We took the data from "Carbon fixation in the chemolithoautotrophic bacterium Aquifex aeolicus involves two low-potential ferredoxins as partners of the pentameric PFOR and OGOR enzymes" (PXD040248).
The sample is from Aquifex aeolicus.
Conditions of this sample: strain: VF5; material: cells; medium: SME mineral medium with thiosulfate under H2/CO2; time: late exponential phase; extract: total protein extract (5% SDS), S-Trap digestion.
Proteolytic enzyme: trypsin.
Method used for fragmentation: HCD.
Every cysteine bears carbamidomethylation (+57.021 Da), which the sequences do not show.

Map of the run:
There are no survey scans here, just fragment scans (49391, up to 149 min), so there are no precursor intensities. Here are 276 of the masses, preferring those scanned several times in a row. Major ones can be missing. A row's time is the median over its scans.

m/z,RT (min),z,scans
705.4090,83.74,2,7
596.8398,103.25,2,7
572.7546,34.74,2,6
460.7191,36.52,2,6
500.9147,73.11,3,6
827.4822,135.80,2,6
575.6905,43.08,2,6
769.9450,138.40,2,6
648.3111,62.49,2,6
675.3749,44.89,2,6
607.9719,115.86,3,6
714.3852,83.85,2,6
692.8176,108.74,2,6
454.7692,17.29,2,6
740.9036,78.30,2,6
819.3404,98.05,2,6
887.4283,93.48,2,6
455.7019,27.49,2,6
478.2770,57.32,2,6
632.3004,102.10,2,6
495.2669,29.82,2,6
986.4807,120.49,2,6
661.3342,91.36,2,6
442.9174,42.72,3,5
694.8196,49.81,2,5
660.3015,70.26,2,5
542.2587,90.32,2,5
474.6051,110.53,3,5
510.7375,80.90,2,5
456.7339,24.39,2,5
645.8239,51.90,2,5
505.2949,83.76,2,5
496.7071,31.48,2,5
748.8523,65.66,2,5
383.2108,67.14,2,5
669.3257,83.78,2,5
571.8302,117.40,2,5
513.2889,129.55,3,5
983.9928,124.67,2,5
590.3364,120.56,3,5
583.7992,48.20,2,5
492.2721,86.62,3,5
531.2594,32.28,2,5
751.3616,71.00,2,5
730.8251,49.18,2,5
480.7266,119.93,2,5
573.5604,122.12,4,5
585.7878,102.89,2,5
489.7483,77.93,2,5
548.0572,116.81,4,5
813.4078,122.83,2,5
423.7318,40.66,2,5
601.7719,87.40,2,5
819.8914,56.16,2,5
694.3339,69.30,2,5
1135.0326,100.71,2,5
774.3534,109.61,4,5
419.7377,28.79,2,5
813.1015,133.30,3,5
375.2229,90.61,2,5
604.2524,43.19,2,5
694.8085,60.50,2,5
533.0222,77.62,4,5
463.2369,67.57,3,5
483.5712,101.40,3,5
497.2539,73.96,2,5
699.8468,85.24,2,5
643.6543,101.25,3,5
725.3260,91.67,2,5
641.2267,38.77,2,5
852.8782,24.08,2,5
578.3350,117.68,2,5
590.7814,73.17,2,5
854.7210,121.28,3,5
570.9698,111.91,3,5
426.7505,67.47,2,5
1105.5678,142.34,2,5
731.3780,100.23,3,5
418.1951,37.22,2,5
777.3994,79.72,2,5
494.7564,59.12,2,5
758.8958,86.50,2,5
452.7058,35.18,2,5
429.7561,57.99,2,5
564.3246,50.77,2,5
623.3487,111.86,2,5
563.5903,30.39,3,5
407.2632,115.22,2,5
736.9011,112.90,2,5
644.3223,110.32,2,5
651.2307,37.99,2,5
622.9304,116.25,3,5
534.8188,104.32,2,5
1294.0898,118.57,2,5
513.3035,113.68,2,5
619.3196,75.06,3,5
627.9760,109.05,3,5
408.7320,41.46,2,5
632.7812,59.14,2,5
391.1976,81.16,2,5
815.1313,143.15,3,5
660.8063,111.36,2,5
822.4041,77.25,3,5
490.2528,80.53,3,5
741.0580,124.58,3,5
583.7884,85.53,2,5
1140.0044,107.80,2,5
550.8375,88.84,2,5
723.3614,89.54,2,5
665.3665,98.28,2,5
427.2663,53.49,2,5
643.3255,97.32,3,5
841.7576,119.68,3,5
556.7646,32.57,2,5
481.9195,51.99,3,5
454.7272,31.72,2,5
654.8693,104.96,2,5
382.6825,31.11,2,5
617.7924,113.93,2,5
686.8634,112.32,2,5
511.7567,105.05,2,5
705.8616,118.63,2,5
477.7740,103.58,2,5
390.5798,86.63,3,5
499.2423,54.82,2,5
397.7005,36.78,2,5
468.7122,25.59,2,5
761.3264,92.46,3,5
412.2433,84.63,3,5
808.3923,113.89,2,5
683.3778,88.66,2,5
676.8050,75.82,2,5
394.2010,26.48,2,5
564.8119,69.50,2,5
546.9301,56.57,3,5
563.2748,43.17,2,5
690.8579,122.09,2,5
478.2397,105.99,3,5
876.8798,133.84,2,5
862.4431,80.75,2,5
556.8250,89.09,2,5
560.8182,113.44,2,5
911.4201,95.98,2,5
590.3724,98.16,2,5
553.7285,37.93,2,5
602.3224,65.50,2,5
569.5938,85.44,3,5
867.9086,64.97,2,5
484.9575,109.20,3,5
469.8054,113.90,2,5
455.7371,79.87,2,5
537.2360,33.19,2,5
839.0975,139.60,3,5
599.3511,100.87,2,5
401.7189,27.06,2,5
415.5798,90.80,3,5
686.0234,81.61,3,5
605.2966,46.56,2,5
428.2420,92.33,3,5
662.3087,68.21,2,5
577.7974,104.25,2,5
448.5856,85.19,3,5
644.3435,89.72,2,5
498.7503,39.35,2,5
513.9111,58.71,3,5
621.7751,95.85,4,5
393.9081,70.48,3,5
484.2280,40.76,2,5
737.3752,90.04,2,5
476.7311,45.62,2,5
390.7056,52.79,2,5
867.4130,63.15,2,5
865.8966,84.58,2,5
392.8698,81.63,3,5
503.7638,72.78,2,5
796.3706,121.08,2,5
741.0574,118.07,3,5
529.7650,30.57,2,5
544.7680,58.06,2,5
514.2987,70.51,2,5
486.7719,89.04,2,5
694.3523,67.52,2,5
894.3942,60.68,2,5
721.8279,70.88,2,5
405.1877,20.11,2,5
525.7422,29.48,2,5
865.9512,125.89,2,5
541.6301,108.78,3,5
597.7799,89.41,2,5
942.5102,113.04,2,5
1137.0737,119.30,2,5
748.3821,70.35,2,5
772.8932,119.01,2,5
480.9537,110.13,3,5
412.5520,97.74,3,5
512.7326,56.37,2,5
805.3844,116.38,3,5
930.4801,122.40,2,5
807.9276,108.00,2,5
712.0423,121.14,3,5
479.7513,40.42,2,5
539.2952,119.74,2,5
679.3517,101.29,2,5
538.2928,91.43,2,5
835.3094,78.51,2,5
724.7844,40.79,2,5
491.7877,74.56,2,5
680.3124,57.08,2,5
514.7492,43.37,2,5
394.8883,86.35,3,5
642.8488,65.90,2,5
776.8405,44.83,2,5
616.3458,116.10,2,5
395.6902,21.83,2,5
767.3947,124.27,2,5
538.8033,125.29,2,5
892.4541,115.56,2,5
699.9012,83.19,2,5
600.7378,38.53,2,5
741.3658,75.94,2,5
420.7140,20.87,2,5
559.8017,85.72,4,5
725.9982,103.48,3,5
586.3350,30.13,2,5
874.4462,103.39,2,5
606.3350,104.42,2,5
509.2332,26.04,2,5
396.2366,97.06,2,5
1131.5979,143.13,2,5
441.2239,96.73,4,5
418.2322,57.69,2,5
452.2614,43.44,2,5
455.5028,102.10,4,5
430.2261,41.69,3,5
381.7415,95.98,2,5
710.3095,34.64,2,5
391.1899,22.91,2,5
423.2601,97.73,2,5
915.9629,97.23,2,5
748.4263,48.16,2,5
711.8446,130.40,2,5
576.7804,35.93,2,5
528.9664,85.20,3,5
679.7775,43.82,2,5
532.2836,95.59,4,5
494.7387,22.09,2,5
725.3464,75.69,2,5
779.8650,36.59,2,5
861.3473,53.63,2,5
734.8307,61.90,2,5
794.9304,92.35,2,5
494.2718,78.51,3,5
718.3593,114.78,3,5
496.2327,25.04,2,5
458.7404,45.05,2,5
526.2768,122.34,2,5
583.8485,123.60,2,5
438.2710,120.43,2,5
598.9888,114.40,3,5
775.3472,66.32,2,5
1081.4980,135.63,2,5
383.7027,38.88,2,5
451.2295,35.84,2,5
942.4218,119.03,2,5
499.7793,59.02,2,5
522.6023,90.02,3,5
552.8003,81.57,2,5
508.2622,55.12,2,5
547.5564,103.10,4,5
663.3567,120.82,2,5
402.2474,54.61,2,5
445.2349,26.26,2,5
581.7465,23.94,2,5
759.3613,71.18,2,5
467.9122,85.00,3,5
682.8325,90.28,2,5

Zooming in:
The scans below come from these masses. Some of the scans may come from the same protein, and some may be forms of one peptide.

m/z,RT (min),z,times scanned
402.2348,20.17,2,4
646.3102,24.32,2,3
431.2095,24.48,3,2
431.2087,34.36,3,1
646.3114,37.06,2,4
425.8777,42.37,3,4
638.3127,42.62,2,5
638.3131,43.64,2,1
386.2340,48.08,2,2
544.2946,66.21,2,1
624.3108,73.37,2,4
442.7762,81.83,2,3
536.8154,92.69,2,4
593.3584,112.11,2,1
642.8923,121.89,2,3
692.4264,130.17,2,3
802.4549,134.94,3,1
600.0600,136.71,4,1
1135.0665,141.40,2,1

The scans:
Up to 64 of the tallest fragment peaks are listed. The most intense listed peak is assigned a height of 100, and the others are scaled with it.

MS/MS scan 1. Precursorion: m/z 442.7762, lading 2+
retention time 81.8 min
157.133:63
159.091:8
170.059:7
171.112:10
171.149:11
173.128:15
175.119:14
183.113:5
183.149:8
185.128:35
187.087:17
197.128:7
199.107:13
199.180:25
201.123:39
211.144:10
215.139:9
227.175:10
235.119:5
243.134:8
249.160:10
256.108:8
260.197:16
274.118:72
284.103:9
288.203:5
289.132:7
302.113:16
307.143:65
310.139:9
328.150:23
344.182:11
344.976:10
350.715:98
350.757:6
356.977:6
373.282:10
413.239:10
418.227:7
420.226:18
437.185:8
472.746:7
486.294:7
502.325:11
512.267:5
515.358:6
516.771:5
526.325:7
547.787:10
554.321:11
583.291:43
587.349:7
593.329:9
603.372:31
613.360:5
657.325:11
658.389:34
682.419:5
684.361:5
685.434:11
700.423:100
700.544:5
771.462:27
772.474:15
Peptide call: IAPTELLK
Confidence in the match: very high
Ions assigned: y2+ = 260.20 | y3+ = 373.28 | y4+ = 502.33 | y5+ = 603.37 | y6+ = 700.42 | y6++ = 350.72 | y7+ = 771.46 | b2+ = 185.13 | b5+ = 512.27 | y6-H2O+ = 682.42 | a2+ = 157.13 | int. PTE-H2O = 310.14 | int. PTE = 328.15 | int. TEL = 344.18 | int. PTELL = 554.32

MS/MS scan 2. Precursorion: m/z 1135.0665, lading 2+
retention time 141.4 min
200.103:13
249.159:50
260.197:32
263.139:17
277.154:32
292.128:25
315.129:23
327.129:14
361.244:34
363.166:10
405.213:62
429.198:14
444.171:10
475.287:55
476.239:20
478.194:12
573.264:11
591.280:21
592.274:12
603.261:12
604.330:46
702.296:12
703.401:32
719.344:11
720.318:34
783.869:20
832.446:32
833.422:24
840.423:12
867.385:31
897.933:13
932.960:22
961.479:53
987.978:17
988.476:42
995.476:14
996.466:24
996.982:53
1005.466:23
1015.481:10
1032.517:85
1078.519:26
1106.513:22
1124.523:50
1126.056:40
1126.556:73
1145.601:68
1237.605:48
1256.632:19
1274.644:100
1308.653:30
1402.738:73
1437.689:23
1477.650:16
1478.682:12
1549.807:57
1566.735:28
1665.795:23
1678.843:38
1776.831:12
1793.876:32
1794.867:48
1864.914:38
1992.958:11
Peptide call: LYQADEFKELAEEVENTIK
Confidence in the match: very high
Ions assigned: y2+ = 260.20 | y3+ = 361.24 | y4+ = 475.29 | y5+ = 604.33 | y6+ = 703.40 | y7+ = 832.45 | y8+ = 961.48 | y9+ = 1032.52 | y10+ = 1145.60 | y11+ = 1274.64 | y12+ = 1402.74 | y13+ = 1549.81 | y14+ = 1678.84 | y15+ = 1793.88 | y16+ = 1864.91 | y16++ = 932.96 | y17+ = 1992.96 | y17++ = 996.98 | y18++ = 1078.52 | b2+ = 277.15 | b3+ = 405.21 | b5+ = 591.28 | b6+ = 720.32 | b7+ = 867.39 | b8+ = 995.48 | b9+ = 1124.52 | b10+ = 1237.61 | b11+ = 1308.65 | b12+ = 1437.69 | b12++ = 719.34 | b13+ = 1566.74 | b13++ = 783.87 | b14+ = 1665.80 | b15++ = 897.93 | b17++ = 1005.47 | y9-NH3+ = 1015.48 | y11-H2O+ = 1256.63 | y17-H2O++ = 987.98 | y17-NH3++ = 988.48 | b5-H2O+ = 573.26 | b9-H2O+ = 1106.51 | b15-H2O+ = 1776.83 | b17-H2O++ = 996.47 | a2+ = 249.16 | prec-H2O++ = 1126.06 | prec-NH3++ = 1126.56 | int. QA = 200.10 | int. YQ = 292.13 | int. QAD = 315.13 | int. YQA = 363.17 | int. AEEV = 429.20 | int. QADE = 444.17 | int. YQAD = 478.19 | y15+ isotope = 1794.87

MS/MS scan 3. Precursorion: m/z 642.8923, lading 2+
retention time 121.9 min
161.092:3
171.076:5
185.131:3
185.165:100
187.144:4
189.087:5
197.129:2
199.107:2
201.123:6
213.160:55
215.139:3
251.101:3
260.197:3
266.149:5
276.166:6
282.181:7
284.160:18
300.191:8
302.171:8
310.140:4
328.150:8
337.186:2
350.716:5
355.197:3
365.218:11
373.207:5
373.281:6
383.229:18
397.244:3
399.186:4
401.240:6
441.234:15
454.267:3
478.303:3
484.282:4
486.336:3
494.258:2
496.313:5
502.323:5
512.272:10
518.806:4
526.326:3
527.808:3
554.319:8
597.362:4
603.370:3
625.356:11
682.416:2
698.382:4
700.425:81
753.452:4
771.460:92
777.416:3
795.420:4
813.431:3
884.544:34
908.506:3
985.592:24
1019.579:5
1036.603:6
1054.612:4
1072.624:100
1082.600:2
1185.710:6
Relative to scan 1, this peptide measures about 400.23 Da heavier. The peaks in common include scan 1's y2+, y3+, y4+, y5+, y6+, y6++ and y7+.
Peptide call: VLSTIAPTELLK
Confidence in the match: very high
Ions assigned: y2+ = 260.20 | y3+ = 373.28 | y4+ = 502.32 | y5+ = 603.37 | y6+ = 700.43 | y6++ = 350.72 | y7+ = 771.46 | y8+ = 884.54 | y9+ = 985.59 | y10+ = 1072.62 | y11+ = 1185.71 | b2+ = 213.16 | b3+ = 300.19 | b4+ = 401.24 | b7+ = 682.42 | y7-H2O+ = 753.45 | y10-H2O+ = 1054.61 | y10-H2O++ = 527.81 | b3-H2O+ = 282.18 | b4-H2O+ = 383.23 | b5-H2O+ = 496.31 | a2+ = 185.17 | int. ST-CO = 161.09 | int. ST-H2O = 171.08 | int. TI-CO = 187.14 | int. ST = 189.09 | int. TI-H2O = 197.13 | int. PT = 199.11 | int. LS = 201.12 | int. TI = 215.14 | int. LST-H2O = 284.16 | int. LST = 302.17 | int. PTE-H2O = 310.14 | int. PTE = 328.15 | int. STIA = 373.21 | int. APTE = 399.19 | int. PTEL = 441.23 | int. PTELL = 554.32

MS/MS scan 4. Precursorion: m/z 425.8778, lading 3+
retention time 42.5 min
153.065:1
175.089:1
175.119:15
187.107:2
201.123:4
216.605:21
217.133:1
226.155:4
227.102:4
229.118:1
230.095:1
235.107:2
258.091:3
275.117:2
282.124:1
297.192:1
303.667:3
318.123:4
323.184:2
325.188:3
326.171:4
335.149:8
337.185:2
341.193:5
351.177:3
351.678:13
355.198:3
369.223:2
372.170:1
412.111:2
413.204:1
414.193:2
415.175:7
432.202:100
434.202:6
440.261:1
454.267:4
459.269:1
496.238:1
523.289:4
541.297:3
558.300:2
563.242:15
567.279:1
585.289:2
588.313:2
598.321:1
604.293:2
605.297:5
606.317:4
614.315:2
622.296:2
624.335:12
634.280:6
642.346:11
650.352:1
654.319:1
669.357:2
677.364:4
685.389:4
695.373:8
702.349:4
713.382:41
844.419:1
Peptide call: KPEVSTAMPCR
Confidence in the match: very high
Ions assigned: y1+ = 175.12 | y2+ = 335.15 | y3+ = 432.20 | y3++ = 216.61 | y4+ = 563.24 | y4++ = 282.12 | y5+ = 634.28 | b2+ = 226.16 | b3+ = 355.20 | b4+ = 454.27 | b5+ = 541.30 | b6+ = 642.35 | b7+ = 713.38 | b8+ = 844.42 | y2-NH3+ = 318.12 | y3-H2O+ = 414.19 | y3-NH3+ = 415.18 | b3-H2O+ = 337.19 | b5-H2O+ = 523.29 | b6-H2O+ = 624.34 | b7-H2O+ = 695.37 | a7+ = 685.39 | int. VS = 187.11 | int. EV-CO = 201.12 | int. PE = 227.10 | int. EV = 229.12 | int. PC-CO = 230.10 | int. PC = 258.09 | int. PEV = 326.17 | int. PEVS = 413.20 | int. PEVSTA = 585.29

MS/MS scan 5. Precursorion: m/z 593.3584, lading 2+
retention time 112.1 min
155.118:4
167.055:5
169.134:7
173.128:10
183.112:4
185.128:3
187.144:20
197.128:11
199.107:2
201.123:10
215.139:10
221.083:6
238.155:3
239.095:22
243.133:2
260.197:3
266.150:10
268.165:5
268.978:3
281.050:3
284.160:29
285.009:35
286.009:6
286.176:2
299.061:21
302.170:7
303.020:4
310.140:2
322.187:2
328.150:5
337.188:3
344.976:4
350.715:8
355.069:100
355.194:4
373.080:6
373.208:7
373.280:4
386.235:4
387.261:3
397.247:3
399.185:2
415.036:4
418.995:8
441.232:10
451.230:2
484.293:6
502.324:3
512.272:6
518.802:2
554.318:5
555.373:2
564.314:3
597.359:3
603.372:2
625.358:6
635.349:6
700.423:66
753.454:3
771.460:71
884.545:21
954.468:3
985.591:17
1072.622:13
Compared with scan 3, this peptide measures about 99.07 Da lighter. The peaks in common include that scan's y4+, y5+, y6+, y6++, y7+, y8+, y9+ and y10+. Shifted by that mass: that scan's b3+ to 201.12 (b2+ here), b4+ to 302.17 (b3+ here).
Peptide call: LSTIAPTELLK
Confidence in the match: very high
Ions assigned: y2+ = 260.20 | y3+ = 373.28 | y4+ = 502.32 | y5+ = 603.37 | y6+ = 700.42 | y6++ = 350.72 | y7+ = 771.46 | y7++ = 386.24 | y8+ = 884.55 | y9+ = 985.59 | y10+ = 1072.62 | b2+ = 201.12 | b3+ = 302.17 | y7-H2O+ = 753.45 | y9-H2O++ = 484.29 | b2-H2O+ = 183.11 | b3-H2O+ = 284.16 | b4-H2O+ = 397.25 | a2+ = 173.13 | int. IA = 185.13 | int. TI-CO = 187.14 | int. TI-H2O = 197.13 | int. PT = 199.11 | int. TI = 215.14 | int. EL = 243.13 | int. TIA-H2O = 268.17 | int. TIA = 286.18 | int. PTE-H2O = 310.14 | int. PTE = 328.15 | int. STIA = 373.21 | int. APTE = 399.19 | int. PTEL = 441.23 | int. PTELL = 554.32

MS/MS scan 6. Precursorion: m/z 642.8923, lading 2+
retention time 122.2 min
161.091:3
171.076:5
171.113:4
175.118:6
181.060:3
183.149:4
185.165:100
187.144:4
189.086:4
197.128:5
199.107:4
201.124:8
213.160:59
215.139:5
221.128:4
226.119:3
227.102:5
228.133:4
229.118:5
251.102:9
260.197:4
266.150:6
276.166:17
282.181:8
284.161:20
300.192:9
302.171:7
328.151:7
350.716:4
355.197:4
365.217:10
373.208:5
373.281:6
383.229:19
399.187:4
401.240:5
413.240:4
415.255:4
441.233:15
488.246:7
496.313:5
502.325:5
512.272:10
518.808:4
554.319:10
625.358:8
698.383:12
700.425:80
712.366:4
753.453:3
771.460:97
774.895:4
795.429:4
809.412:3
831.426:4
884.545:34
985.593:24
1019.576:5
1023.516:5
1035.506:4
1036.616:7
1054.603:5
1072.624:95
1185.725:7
The same precursor as scan 3 and at about the same time. The peaks in common include scan 3's y3+, y4+, y6+, y6++, y7+, y8+, y9+ and y10+.
Peptide call: VLSTIAPTELLK
Confidence in the match: very high
Ions assigned: y2+ = 260.20 | y3+ = 373.28 | y4+ = 502.33 | y6+ = 700.43 | y6++ = 350.72 | y7+ = 771.46 | y8+ = 884.55 | y9+ = 985.59 | y10+ = 1072.62 | b2+ = 213.16 | b3+ = 300.19 | b4+ = 401.24 | y7-H2O+ = 753.45 | b3-H2O+ = 282.18 | b4-H2O+ = 383.23 | b5-H2O+ = 496.31 | a2+ = 185.17 | int. ST-CO = 161.09 | int. ST-H2O = 171.08 | int. PT-CO = 171.11 | int. TI-CO = 187.14 | int. ST = 189.09 | int. TI-H2O = 197.13 | int. PT = 199.11 | int. LS = 201.12 | int. TI = 215.14 | int. LST-H2O = 284.16 | int. LST = 302.17 | int. PTE = 328.15 | int. STIA = 373.21 | int. APTE = 399.19 | int. LSTI = 415.26 | int. PTEL = 441.23 | int. PTELL = 554.32

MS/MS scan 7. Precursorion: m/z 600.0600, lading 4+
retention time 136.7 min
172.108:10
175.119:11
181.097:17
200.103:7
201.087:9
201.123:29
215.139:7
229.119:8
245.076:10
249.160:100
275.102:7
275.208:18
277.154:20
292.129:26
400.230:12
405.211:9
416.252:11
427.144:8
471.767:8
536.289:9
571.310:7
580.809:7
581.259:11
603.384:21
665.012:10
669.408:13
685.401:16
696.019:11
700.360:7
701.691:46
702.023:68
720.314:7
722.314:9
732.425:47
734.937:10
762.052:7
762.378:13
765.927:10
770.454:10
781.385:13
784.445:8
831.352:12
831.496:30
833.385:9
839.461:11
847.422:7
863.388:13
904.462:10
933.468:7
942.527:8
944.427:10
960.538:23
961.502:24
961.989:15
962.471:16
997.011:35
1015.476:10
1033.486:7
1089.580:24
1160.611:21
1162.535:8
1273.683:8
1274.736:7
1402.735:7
Against scan 2, the neutral mass is about 128.09 Da heavier. Shared peaks include scan 2's b2+, b3+ and b6+. Moved by the same mass: that scan's y4+ to 603.38 (y5+ here), y5+ to 732.43 (y6+ here), y6+ to 831.50 (y7+ here), y7+ to 960.54 (y8+ here), y8+ to 1089.58 (y9+ here).
Peptide call: LYQADEFKELAEEVENTIKK
Confidence in the match: very high
Ions assigned: y2+ = 275.21 | y5+ = 603.38 | y6+ = 732.43 | y7+ = 831.50 | y7++ = 416.25 | y8+ = 960.54 | y9+ = 1089.58 | y10+ = 1160.61 | y10++ = 580.81 | y11+ = 1273.68 | y12+ = 1402.74 | y13++ = 765.93 | y14++ = 839.46 | y16++ = 961.50 | y17++ = 997.01 | y17+++ = 665.01 | y19+++ = 762.05 | b2+ = 277.15 | b3+ = 405.21 | b6+ = 720.31 | y8-H2O+ = 942.53 | y8-H2O++ = 471.77 | y9-H2O++ = 536.29 | a2+ = 249.16 | int. QA-CO = 172.11 | int. QA = 200.10 | int. AE = 201.09 | int. EV-CO = 201.12 | int. TI = 215.14 | int. EV = 229.12 | int. DE = 245.08 | int. YQ = 292.13

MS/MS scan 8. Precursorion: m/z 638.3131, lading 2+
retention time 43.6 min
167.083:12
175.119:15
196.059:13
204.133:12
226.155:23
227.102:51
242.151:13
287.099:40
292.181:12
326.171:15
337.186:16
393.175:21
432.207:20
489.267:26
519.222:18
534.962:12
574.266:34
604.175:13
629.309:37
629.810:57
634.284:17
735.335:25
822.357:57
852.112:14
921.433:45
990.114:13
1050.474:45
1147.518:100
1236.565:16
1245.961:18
The same neutral mass as scan 4, in a different charge state. The peaks in common include scan 4's b2+, y1+, y3+ and y5+.
Peptide call: KPEVSTAMPCR
Confidence in the match: very high
Ions assigned: y1+ = 175.12 | y3+ = 432.21 | y5+ = 634.28 | y6+ = 735.34 | y7+ = 822.36 | y8+ = 921.43 | y9+ = 1050.47 | y10+ = 1147.52 | y10++ = 574.27 | b2+ = 226.16 | b3-H2O+ = 337.19 | prec-H2O++ = 629.31 | prec-NH3++ = 629.81 | int. PE = 227.10 | int. PEV = 326.17

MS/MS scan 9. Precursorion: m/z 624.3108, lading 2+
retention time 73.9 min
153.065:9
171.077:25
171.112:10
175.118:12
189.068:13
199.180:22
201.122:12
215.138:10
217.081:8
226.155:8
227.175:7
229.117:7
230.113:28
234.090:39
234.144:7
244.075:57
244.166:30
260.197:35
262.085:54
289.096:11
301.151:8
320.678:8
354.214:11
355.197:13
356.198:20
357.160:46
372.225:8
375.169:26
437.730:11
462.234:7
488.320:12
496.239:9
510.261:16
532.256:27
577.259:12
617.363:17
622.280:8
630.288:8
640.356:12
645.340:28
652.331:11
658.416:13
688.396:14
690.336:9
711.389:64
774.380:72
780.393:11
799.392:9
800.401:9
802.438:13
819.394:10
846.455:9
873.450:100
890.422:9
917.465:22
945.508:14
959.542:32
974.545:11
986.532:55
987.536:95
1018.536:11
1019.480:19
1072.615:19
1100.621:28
Peptide call: CTIVEICQPK
Confidence in the match: very high
Ions assigned: y2+ = 244.17 | y3+ = 372.23 | y4+ = 532.26 | y5+ = 645.34 | y6+ = 774.38 | y7+ = 873.45 | y8+ = 986.53 | b2+ = 262.09 | b3+ = 375.17 | y2-H2O+ = 226.16 | y3-H2O+ = 354.21 | y3-NH3+ = 355.20 | b2-H2O+ = 244.08 | b3-H2O+ = 357.16 | a2+ = 234.09 | int. VE-CO = 201.12 | int. TI = 215.14 | int. VE = 229.12 | int. CQ = 289.10

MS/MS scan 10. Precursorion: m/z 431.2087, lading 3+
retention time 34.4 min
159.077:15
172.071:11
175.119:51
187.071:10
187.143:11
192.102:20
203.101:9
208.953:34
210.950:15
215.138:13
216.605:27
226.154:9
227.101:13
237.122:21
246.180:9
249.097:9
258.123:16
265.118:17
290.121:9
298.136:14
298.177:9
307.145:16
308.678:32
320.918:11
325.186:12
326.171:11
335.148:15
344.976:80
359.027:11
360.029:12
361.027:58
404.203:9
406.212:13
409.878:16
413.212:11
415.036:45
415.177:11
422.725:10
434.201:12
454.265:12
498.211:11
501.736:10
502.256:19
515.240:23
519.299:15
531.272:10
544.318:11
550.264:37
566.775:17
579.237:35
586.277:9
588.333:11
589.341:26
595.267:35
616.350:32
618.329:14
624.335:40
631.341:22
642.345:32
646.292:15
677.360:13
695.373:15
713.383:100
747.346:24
Relative to scan 4, this peptide measures about 15.99 Da heavier. Shared peaks include scan 4's b2+, b4+, b6+, b7+, y1+, y2+ and y3++. Shifted by that mass, divided by the ion's charge: that scan's y4+ to 579.24, y4++ to 290.12.
Peptide call: KPEVSTAM(+15.99)PCR
Confidence in the match: very high
Ions assigned: y1+ = 175.12 | y2+ = 335.15 | y3++ = 216.61 | y4+ = 579.24 | y4++ = 290.12 | b2+ = 226.15 | b4+ = 454.27 | b6+ = 642.35 | b7+ = 713.38 | y3-NH3+ = 415.18 | y4-CH4SO+ = 515.24 | y4-CH4SO++ = 258.12 | y5-CH4SO+ = 586.28 | b6-H2O+ = 624.34 | b7-H2O+ = 695.37 | prec-CH4SO+++ = 409.88 | int. PEV = 326.17

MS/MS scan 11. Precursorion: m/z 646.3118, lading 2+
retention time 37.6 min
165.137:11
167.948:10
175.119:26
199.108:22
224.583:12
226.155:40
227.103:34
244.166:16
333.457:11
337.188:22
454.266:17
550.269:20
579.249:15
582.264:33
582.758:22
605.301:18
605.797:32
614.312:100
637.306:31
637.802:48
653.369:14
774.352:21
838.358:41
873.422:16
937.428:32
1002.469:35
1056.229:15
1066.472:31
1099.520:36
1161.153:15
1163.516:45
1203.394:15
Same neutral mass as scan 10, at another charge, but 3 min later. The peaks in common include scan 10's b2+, b4+, y1+ and y4+.
Peptide call: KPEVSTAM(+15.99)PCR
Confidence in the match: very high
Ions assigned: y1+ = 175.12 | y4+ = 579.25 | y7+ = 838.36 | y8+ = 937.43 | y9+ = 1066.47 | y10+ = 1163.52 | y10++ = 582.26 | b2+ = 226.16 | b4+ = 454.27 | y8-CH4SO+ = 873.42 | y9-CH4SO+ = 1002.47 | y10-CH4SO+ = 1099.52 | y10-CH4SO++ = 550.27 | b3-H2O+ = 337.19 | prec-CH4SO++ = 614.31 | prec-H2O++ = 637.31 | prec-NH3++ = 637.80 | int. PE-CO = 199.11 | int. PE = 227.10

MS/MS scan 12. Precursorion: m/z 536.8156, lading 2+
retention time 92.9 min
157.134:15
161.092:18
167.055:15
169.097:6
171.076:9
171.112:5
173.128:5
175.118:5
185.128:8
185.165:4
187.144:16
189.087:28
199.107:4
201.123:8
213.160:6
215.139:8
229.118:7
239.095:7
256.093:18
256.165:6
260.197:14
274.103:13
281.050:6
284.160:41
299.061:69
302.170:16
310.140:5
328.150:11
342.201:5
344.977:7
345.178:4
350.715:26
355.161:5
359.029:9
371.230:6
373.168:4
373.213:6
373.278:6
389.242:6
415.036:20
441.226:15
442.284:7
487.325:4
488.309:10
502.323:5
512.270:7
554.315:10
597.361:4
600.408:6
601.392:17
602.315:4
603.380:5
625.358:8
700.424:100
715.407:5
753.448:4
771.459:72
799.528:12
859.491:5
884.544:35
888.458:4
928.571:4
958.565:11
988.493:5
Compared with scan 5, the neutral mass is about 113.09 Da lighter. Recurring here: scan 5's y2+, y3+, y4+, y6+, y6++, y7+ and y8+. Moved by the same mass: that scan's b3+ to 189.09 (b2+ here).
Peptide call: STIAPTELLK
Confidence in the match: very high
Ions assigned: y2+ = 260.20 | y3+ = 373.28 | y4+ = 502.32 | y6+ = 700.42 | y6++ = 350.72 | y7+ = 771.46 | y8+ = 884.54 | b2+ = 189.09 | b3+ = 302.17 | y6-NH3++ = 342.20 | y7-H2O+ = 753.45 | b2-H2O+ = 171.08 | b3-H2O+ = 284.16 | a2+ = 161.09 | int. IA-CO = 157.13 | int. AP = 169.10 | int. PT-CO = 171.11 | int. IA = 185.13 | int. TI-CO = 187.14 | int. PT = 199.11 | int. TI = 215.14 | int. PTE-H2O = 310.14 | int. PTE = 328.15 | int. PTELL = 554.32

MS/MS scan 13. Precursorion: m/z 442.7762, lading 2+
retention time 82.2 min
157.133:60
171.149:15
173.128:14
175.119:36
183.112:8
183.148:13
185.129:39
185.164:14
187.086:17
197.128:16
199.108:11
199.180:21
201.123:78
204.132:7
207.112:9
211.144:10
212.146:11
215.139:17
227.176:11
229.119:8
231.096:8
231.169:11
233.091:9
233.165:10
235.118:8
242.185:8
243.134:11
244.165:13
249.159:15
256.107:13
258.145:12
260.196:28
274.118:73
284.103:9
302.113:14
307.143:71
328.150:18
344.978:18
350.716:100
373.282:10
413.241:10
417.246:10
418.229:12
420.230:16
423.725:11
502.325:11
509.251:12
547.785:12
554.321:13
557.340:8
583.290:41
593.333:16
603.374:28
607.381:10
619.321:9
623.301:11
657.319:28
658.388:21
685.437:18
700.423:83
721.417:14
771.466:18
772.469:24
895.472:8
The same precursor as scan 1 and at about the same time. Shared peaks include scan 1's b2+, y2+, y3+, y4+, y5+, y6+, y6++ and y7+.
Peptide call: IAPTELLK
Confidence in the match: very high
Ions assigned: y2+ = 260.20 | y3+ = 373.28 | y4+ = 502.33 | y5+ = 603.37 | y6+ = 700.42 | y6++ = 350.72 | y7+ = 771.47 | b2+ = 185.13 | y2-H2O+ = 242.19 | a2+ = 157.13 | int. PTE = 328.15 | int. PTELL = 554.32

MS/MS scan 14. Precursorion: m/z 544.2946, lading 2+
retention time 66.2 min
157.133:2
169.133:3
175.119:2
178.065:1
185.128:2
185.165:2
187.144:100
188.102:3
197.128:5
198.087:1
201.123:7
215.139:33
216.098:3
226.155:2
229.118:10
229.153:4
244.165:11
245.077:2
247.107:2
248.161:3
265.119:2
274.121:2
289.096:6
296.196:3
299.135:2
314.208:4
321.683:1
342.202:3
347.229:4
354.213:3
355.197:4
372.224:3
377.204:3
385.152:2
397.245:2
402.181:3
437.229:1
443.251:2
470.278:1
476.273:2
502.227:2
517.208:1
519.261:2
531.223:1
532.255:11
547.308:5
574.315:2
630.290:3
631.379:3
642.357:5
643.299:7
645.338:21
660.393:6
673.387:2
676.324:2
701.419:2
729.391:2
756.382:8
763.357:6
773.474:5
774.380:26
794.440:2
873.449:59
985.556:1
Compared with scan 9, the neutral mass is about 160.03 Da lighter. The peaks in common include that scan's y2+, y3+, y4+, y5+, y6+ and y7+. Moved by the same mass: that scan's b3+ to 215.14 (b2+ here).
Peptide call: TIVEICQPK
Confidence in the match: very high
Ions assigned: y2+ = 244.17 | y3+ = 372.22 | y4+ = 532.26 | y5+ = 645.34 | y6+ = 774.38 | y7+ = 873.45 | y7++ = 437.23 | b2+ = 215.14 | b3+ = 314.21 | b4+ = 443.25 | y2-H2O+ = 226.16 | y3-H2O+ = 354.21 | y3-NH3+ = 355.20 | b2-H2O+ = 197.13 | b3-H2O+ = 296.20 | a2+ = 187.14 | int. VE-CO = 201.12 | int. VE = 229.12 | int. IC = 274.12 | int. CQ = 289.10 | int. IVE = 342.20 | int. ICQ = 402.18 | int. EICQ = 531.22

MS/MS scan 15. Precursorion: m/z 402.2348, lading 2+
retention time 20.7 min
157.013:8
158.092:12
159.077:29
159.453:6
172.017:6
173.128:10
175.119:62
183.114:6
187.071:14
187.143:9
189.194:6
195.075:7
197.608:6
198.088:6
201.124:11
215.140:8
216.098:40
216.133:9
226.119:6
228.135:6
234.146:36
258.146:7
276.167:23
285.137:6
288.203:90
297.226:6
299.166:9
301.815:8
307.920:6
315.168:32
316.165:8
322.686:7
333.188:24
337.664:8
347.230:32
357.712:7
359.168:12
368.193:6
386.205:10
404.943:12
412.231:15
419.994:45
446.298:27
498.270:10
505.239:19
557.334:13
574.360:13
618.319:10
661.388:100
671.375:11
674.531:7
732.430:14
Peptide call: AASQVLSK
Confidence in the match: very high
Ions assigned: y2+ = 234.15 | y3+ = 347.23 | y4+ = 446.30 | y5+ = 574.36 | y6+ = 661.39 | y7+ = 732.43 | y2-H2O+ = 216.13 | y4-NH3++ = 215.14 | y5-NH3+ = 557.33 | y6-NH3++ = 322.69 | y7-H2O++ = 357.71 | int. SQV = 315.17 | int. ASQV = 386.21

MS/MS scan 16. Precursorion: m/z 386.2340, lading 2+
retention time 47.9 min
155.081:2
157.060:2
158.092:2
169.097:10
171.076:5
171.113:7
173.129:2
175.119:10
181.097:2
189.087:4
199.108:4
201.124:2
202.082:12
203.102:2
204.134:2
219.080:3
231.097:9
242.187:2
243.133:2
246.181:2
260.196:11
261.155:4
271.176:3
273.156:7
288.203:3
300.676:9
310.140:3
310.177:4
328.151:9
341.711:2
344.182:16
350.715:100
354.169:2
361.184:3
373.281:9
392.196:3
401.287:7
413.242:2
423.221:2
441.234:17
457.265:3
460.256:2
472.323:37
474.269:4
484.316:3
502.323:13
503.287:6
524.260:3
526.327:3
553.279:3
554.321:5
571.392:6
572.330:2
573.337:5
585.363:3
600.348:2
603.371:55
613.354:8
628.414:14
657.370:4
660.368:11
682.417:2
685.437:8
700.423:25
Relative to scan 1, this peptide measures about 113.08 Da lighter. Recurring here: that scan's y2+, y3+, y4+, y5+, y6+ and y6++.
Peptide call: APTELLK
Confidence in the match: very high
Ions assigned: y2+ = 260.20 | y3+ = 373.28 | y4+ = 502.32 | y5+ = 603.37 | y6+ = 700.42 | y6++ = 350.72 | b2+ = 169.10 | y2-H2O+ = 242.19 | y4-H2O+ = 484.32 | y5-H2O+ = 585.36 | y6-H2O+ = 682.42 | y6-H2O++ = 341.71 | int. PT-CO = 171.11 | int. PT-H2O = 181.10 | int. PT = 199.11 | int. TE-CO = 203.10 | int. TE = 231.10 | int. EL = 243.13 | int. PTE-H2O = 310.14 | int. PTE = 328.15 | int. TEL = 344.18 | int. PTEL = 441.23 | int. TELL = 457.27 | int. PTELL = 554.32

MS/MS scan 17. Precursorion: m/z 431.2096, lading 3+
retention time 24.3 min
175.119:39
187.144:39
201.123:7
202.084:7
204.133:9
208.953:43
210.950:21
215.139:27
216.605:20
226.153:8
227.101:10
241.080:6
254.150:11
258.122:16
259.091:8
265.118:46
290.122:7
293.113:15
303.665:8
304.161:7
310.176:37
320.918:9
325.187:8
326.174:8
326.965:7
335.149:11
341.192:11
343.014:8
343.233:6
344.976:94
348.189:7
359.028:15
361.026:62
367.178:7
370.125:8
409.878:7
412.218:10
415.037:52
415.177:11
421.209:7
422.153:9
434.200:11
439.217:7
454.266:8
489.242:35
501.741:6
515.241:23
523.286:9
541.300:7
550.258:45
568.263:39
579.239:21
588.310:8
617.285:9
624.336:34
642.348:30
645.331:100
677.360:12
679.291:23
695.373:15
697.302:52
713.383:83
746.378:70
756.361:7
Same neutral mass as scan 11, in a different charge state, but 13 min earlier. Shared peaks include that scan's b2+, b4+, y1+ and y4+.
Peptide call: KPEVSTAM(+15.99)PCR
Confidence in the match: very high
Ions assigned: y1+ = 175.12 | y2+ = 335.15 | y3++ = 216.61 | y4+ = 579.24 | y4++ = 290.12 | b2+ = 226.15 | b4+ = 454.27 | b5+ = 541.30 | b6+ = 642.35 | b7+ = 713.38 | y3-NH3+ = 415.18 | y4-CH4SO+ = 515.24 | y4-CH4SO++ = 258.12 | b5-H2O+ = 523.29 | b6-H2O+ = 624.34 | b7-H2O+ = 695.37 | b7-H2O++ = 348.19 | prec-CH4SO+++ = 409.88

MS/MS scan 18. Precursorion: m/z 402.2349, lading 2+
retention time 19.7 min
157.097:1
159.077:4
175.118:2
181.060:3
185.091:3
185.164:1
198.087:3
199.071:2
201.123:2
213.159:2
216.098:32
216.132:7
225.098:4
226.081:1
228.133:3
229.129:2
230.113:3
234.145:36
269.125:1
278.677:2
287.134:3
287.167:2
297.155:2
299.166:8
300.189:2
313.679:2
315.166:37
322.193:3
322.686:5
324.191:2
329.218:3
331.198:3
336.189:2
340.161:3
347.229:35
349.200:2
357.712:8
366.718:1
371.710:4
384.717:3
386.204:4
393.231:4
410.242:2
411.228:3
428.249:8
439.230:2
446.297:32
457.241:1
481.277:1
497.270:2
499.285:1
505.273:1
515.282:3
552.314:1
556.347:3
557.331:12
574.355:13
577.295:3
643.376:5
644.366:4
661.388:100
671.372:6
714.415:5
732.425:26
Same precursor as scan 15. Shared peaks include scan 15's y2+, y3+, y4+, y5+, y6+ and y7+.
Peptide call: AASQVLSK
Confidence in the match: very high
Ions assigned: y2+ = 234.15 | y3+ = 347.23 | y4+ = 446.30 | y5+ = 574.36 | y6+ = 661.39 | y6++ = 331.20 | y7+ = 732.43 | y7++ = 366.72 | b3+ = 230.11 | b5+ = 457.24 | y2-H2O+ = 216.13 | y3-H2O+ = 329.22 | y5-H2O+ = 556.35 | y5-NH3+ = 557.33 | y5-H2O++ = 278.68 | y6-H2O+ = 643.38 | y6-NH3+ = 644.37 | y6-H2O++ = 322.19 | y6-NH3++ = 322.69 | y7-H2O+ = 714.42 | y7-H2O++ = 357.71 | b4-H2O+ = 340.16 | b5-H2O+ = 439.23 | b6-H2O+ = 552.31 | prec-H2O++ = 393.23 | int. AS = 159.08 | int. VL-CO = 185.16 | int. SQ-H2O = 198.09 | int. LS = 201.12 | int. VL = 213.16 | int. SQ = 216.10 | int. QV = 228.13 | int. ASQ-H2O = 269.13 | int. ASQ = 287.13 | int. SQV-H2O = 297.16 | int. SQV = 315.17 | int. ASQV = 386.20 | int. SQVL = 428.25

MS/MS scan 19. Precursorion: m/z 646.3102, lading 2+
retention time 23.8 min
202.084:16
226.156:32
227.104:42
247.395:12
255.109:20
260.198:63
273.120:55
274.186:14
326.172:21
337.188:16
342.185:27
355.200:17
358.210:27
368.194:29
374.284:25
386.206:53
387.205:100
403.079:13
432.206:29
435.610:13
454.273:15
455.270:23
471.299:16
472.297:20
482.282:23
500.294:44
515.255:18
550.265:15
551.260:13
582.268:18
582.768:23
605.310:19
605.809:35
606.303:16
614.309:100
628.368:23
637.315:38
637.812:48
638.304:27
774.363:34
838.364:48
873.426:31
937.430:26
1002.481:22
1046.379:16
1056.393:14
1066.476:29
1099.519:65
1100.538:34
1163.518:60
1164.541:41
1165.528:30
The same precursor as scan 11, but 14 min earlier. The peaks in common include that scan's b2+, b4+, y7+, y8+, y9+, y10+ and y10++.
Peptide call: KPEVSTAM(+15.99)PCR
Confidence in the match: very high
Ions assigned: y3+ = 432.21 | y7+ = 838.36 | y8+ = 937.43 | y9+ = 1066.48 | y10+ = 1163.52 | y10++ = 582.27 | b2+ = 226.16 | b3+ = 355.20 | b4+ = 454.27 | y7-CH4SO+ = 774.36 | y8-CH4SO+ = 873.43 | y9-CH4SO+ = 1002.48 | y10-CH4SO++ = 550.27 | b3-H2O+ = 337.19 | prec-H2O++ = 637.32 | int. PEV = 326.17 | y10++ isotope = 582.77 | prec-H2O++ isotope = 637.81

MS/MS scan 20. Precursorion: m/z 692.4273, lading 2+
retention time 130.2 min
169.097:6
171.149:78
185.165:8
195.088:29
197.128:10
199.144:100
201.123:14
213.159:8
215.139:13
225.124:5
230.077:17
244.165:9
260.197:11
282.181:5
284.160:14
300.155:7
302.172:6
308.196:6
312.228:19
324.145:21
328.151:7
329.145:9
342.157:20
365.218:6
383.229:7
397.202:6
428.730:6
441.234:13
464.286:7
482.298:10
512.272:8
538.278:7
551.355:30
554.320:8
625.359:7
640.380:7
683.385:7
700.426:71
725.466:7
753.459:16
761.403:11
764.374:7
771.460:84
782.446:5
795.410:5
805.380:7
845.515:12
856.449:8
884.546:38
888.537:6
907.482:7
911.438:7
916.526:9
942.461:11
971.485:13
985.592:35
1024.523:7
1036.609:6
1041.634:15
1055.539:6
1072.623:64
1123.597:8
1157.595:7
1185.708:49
Relative to scan 3, this peptide measures about 99.07 Da heavier. Shared peaks include that scan's y2+, y6+, y7+, y8+, y9+, y10+ and y11+. Shifted by that mass: scan 3's b2+ to 312.23 (b3+ here).
Peptide call: VVLSTIAPTELLK
Confidence in the match: very high
Ions assigned: y2+ = 260.20 | y6+ = 700.43 | y7+ = 771.46 | y8+ = 884.55 | y9+ = 985.59 | y10+ = 1072.62 | y11+ = 1185.71 | b2+ = 199.14 | b3+ = 312.23 | b5-H2O+ = 482.30 | a2+ = 171.15 | int. AP = 169.10 | int. VL-CO = 185.17 | int. TI-H2O = 197.13 | int. LS = 201.12 | int. VL = 213.16 | int. TI = 215.14 | int. IAP = 282.18 | int. LST-H2O = 284.16 | int. LST = 302.17 | int. PTE = 328.15 | int. TIAP = 383.23 | int. PTEL = 441.23 | int. PTELL = 554.32
Probably co-isolated: DNVIFEEATAFK, 2+, precursor 692.34. Ions: b2+ = 230.08 | b3+ = 329.15 | y3+ = 365.22 | y8+ = 942.46 | y9+ = 1055.54

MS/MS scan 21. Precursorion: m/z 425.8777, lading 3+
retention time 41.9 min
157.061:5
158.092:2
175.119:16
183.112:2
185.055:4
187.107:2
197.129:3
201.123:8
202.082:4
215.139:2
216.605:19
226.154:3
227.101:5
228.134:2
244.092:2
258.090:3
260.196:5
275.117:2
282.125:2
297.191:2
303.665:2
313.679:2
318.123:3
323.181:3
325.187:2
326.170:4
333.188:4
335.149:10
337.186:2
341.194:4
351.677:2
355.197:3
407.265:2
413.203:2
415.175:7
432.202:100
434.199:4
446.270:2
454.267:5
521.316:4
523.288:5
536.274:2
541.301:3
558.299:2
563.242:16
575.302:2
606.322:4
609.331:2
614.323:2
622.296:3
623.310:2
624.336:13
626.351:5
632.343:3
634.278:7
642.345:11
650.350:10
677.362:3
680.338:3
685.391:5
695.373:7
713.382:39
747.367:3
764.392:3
The same precursor as scan 4. The peaks in common include that scan's b7+, y1+, y2+, y3+, y3++, y4+, y4++ and y5+.
Peptide call: KPEVSTAMPCR
Confidence in the match: very high
Ions assigned: y1+ = 175.12 | y2+ = 335.15 | y3+ = 432.20 | y3++ = 216.61 | y4+ = 563.24 | y4++ = 282.13 | y5+ = 634.28 | b2+ = 226.15 | b3+ = 355.20 | b4+ = 454.27 | b5+ = 541.30 | b6+ = 642.35 | b7+ = 713.38 | y1-NH3+ = 158.09 | y2-NH3+ = 318.12 | y3-NH3+ = 415.18 | b3-H2O+ = 337.19 | b5-H2O+ = 523.29 | b6-H2O+ = 624.34 | b7-H2O+ = 695.37 | a7+ = 685.39 | int. VS = 187.11 | int. PE = 227.10 | int. PC = 258.09 | int. PEV = 326.17 | int. PEVS = 413.20

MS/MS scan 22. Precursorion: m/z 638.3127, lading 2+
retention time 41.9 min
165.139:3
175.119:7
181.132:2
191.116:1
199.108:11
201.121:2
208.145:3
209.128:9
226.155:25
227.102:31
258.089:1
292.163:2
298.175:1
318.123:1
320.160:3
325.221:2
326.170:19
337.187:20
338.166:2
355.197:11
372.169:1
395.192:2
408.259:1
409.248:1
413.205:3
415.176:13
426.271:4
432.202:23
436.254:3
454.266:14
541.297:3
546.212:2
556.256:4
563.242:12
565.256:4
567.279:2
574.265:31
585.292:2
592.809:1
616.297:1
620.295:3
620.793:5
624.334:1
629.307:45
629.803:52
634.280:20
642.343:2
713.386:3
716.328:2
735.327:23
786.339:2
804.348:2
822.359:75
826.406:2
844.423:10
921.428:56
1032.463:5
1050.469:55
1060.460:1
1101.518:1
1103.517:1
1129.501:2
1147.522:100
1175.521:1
Same neutral mass as scan 21, in a different charge state and at about the same time. The peaks in common include that scan's b4+, b5+, b6+, b7+, y1+, y3+, y4+ and y5+.
Peptide call: KPEVSTAMPCR
Confidence in the match: very high
Ions assigned: y1+ = 175.12 | y3+ = 432.20 | y4+ = 563.24 | y5+ = 634.28 | y6+ = 735.33 | y7+ = 822.36 | y8+ = 921.43 | y9+ = 1050.47 | y10+ = 1147.52 | y10++ = 574.27 | b2+ = 226.16 | b3+ = 355.20 | b4+ = 454.27 | b5+ = 541.30 | b6+ = 642.34 | b7+ = 713.39 | b8+ = 844.42 | y2-NH3+ = 318.12 | y3-NH3+ = 415.18 | y4-NH3+ = 546.21 | y7-H2O+ = 804.35 | y9-H2O+ = 1032.46 | y10-H2O++ = 565.26 | b2-H2O+ = 208.15 | b2-NH3+ = 209.13 | b3-H2O+ = 337.19 | b4-H2O+ = 436.25 | b6-H2O+ = 624.33 | b8-H2O+ = 826.41 | a4+ = 426.27 | prec-H2O++ = 629.31 | prec-NH3++ = 629.80 | int. PE-CO = 199.11 | int. PE = 227.10 | int. PC = 258.09 | int. PEV = 326.17 | int. PEVS = 413.21 | int. PEVSTA = 585.29

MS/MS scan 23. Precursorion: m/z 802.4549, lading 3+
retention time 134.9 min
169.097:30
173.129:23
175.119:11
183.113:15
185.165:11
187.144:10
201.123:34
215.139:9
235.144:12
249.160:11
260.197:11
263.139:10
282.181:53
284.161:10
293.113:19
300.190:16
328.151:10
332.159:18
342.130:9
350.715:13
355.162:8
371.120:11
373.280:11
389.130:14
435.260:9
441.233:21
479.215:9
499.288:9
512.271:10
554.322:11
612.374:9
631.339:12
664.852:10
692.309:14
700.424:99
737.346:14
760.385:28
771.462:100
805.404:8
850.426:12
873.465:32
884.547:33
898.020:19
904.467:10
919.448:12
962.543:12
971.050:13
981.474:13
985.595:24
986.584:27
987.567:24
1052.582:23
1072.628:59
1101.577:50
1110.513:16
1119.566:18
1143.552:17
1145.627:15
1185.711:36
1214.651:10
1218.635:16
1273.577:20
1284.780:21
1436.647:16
Peptide call: ISVYEQDGKVVLSTIAPTELLK picked at isotope +2
Confidence in the match: very high
Ions assigned: y2+ = 260.20 | y3+ = 373.28 | y3++ = 187.14 | y6+ = 700.42 | y6++ = 350.72 | y7+ = 771.46 | y8+ = 884.55 | y9+ = 985.60 | y10+ = 1072.63 | y11+ = 1185.71 | y12+ = 1284.78 | y18++ = 971.05 | y19++ = 1052.58 | y21++ = 1145.63 | b2+ = 201.12 | b3+ = 300.19 | b10+ = 1119.57 | b11+ = 1218.64 | y17-NH3++ = 898.02 | y18-NH3++ = 962.54 | b2-H2O+ = 183.11 | b3-H2O+ = 282.18 | a2+ = 173.13 | int. AP = 169.10 | int. TI = 215.14 | int. VY-CO = 235.14 | int. VY = 263.14 | int. YE = 293.11 | int. PTE = 328.15 | int. PTEL = 441.23 | int. SVYE = 479.22 | int. PTELL = 554.32

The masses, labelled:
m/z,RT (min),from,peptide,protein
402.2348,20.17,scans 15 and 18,AASQVLSK,DUF302 domain-containing protein (O66857)
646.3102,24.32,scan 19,KPEVSTAM(+15.99)PCR,DUF302 domain-containing protein (O66857)
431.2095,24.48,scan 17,KPEVSTAM(+15.99)PCR,DUF302 domain-containing protein (O66857)
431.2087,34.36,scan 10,KPEVSTAM(+15.99)PCR,DUF302 domain-containing protein (O66857)
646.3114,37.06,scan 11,KPEVSTAM(+15.99)PCR,DUF302 domain-containing protein (O66857)
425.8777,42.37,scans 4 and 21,KPEVSTAMPCR,DUF302 domain-containing protein (O66857)
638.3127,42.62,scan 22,KPEVSTAMPCR,DUF302 domain-containing protein (O66857)
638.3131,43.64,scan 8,KPEVSTAMPCR,DUF302 domain-containing protein (O66857)
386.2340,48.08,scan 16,APTELLK,DUF302 domain-containing protein (O66857)
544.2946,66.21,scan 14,TIVEICQPK,DUF302 domain-containing protein (O66857)
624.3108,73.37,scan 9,CTIVEICQPK,DUF302 domain-containing protein (O66857)
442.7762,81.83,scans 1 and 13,IAPTELLK,DUF302 domain-containing protein (O66857)
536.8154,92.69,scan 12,STIAPTELLK,DUF302 domain-containing protein (O66857)
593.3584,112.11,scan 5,LSTIAPTELLK,DUF302 domain-containing protein (O66857)
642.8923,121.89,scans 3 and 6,VLSTIAPTELLK,DUF302 domain-containing protein (O66857)
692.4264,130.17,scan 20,VVLSTIAPTELLK,DUF302 domain-containing protein (O66857)
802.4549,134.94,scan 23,ISVYEQDGKVVLSTIAPTELLK picked at isotope +2,DUF302 domain-containing protein (O66857)
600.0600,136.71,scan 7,LYQADEFKELAEEVENTIKK,DUF302 domain-containing protein (O66857)
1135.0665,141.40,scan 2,LYQADEFKELAEEVENTIK,DUF302 domain-containing protein (O66857)

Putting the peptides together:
- Scans 1, 2, 3, 4, 5, 6, 7, 8, 9, 10, 11, 12, 13, 14, 15, 16, 17, 18, 19, 20, 21, 22 and 23: 13 peptides of DUF302 domain-containing protein (aq_598, O66857). These scans cover residues 53-123 of its 130 residues.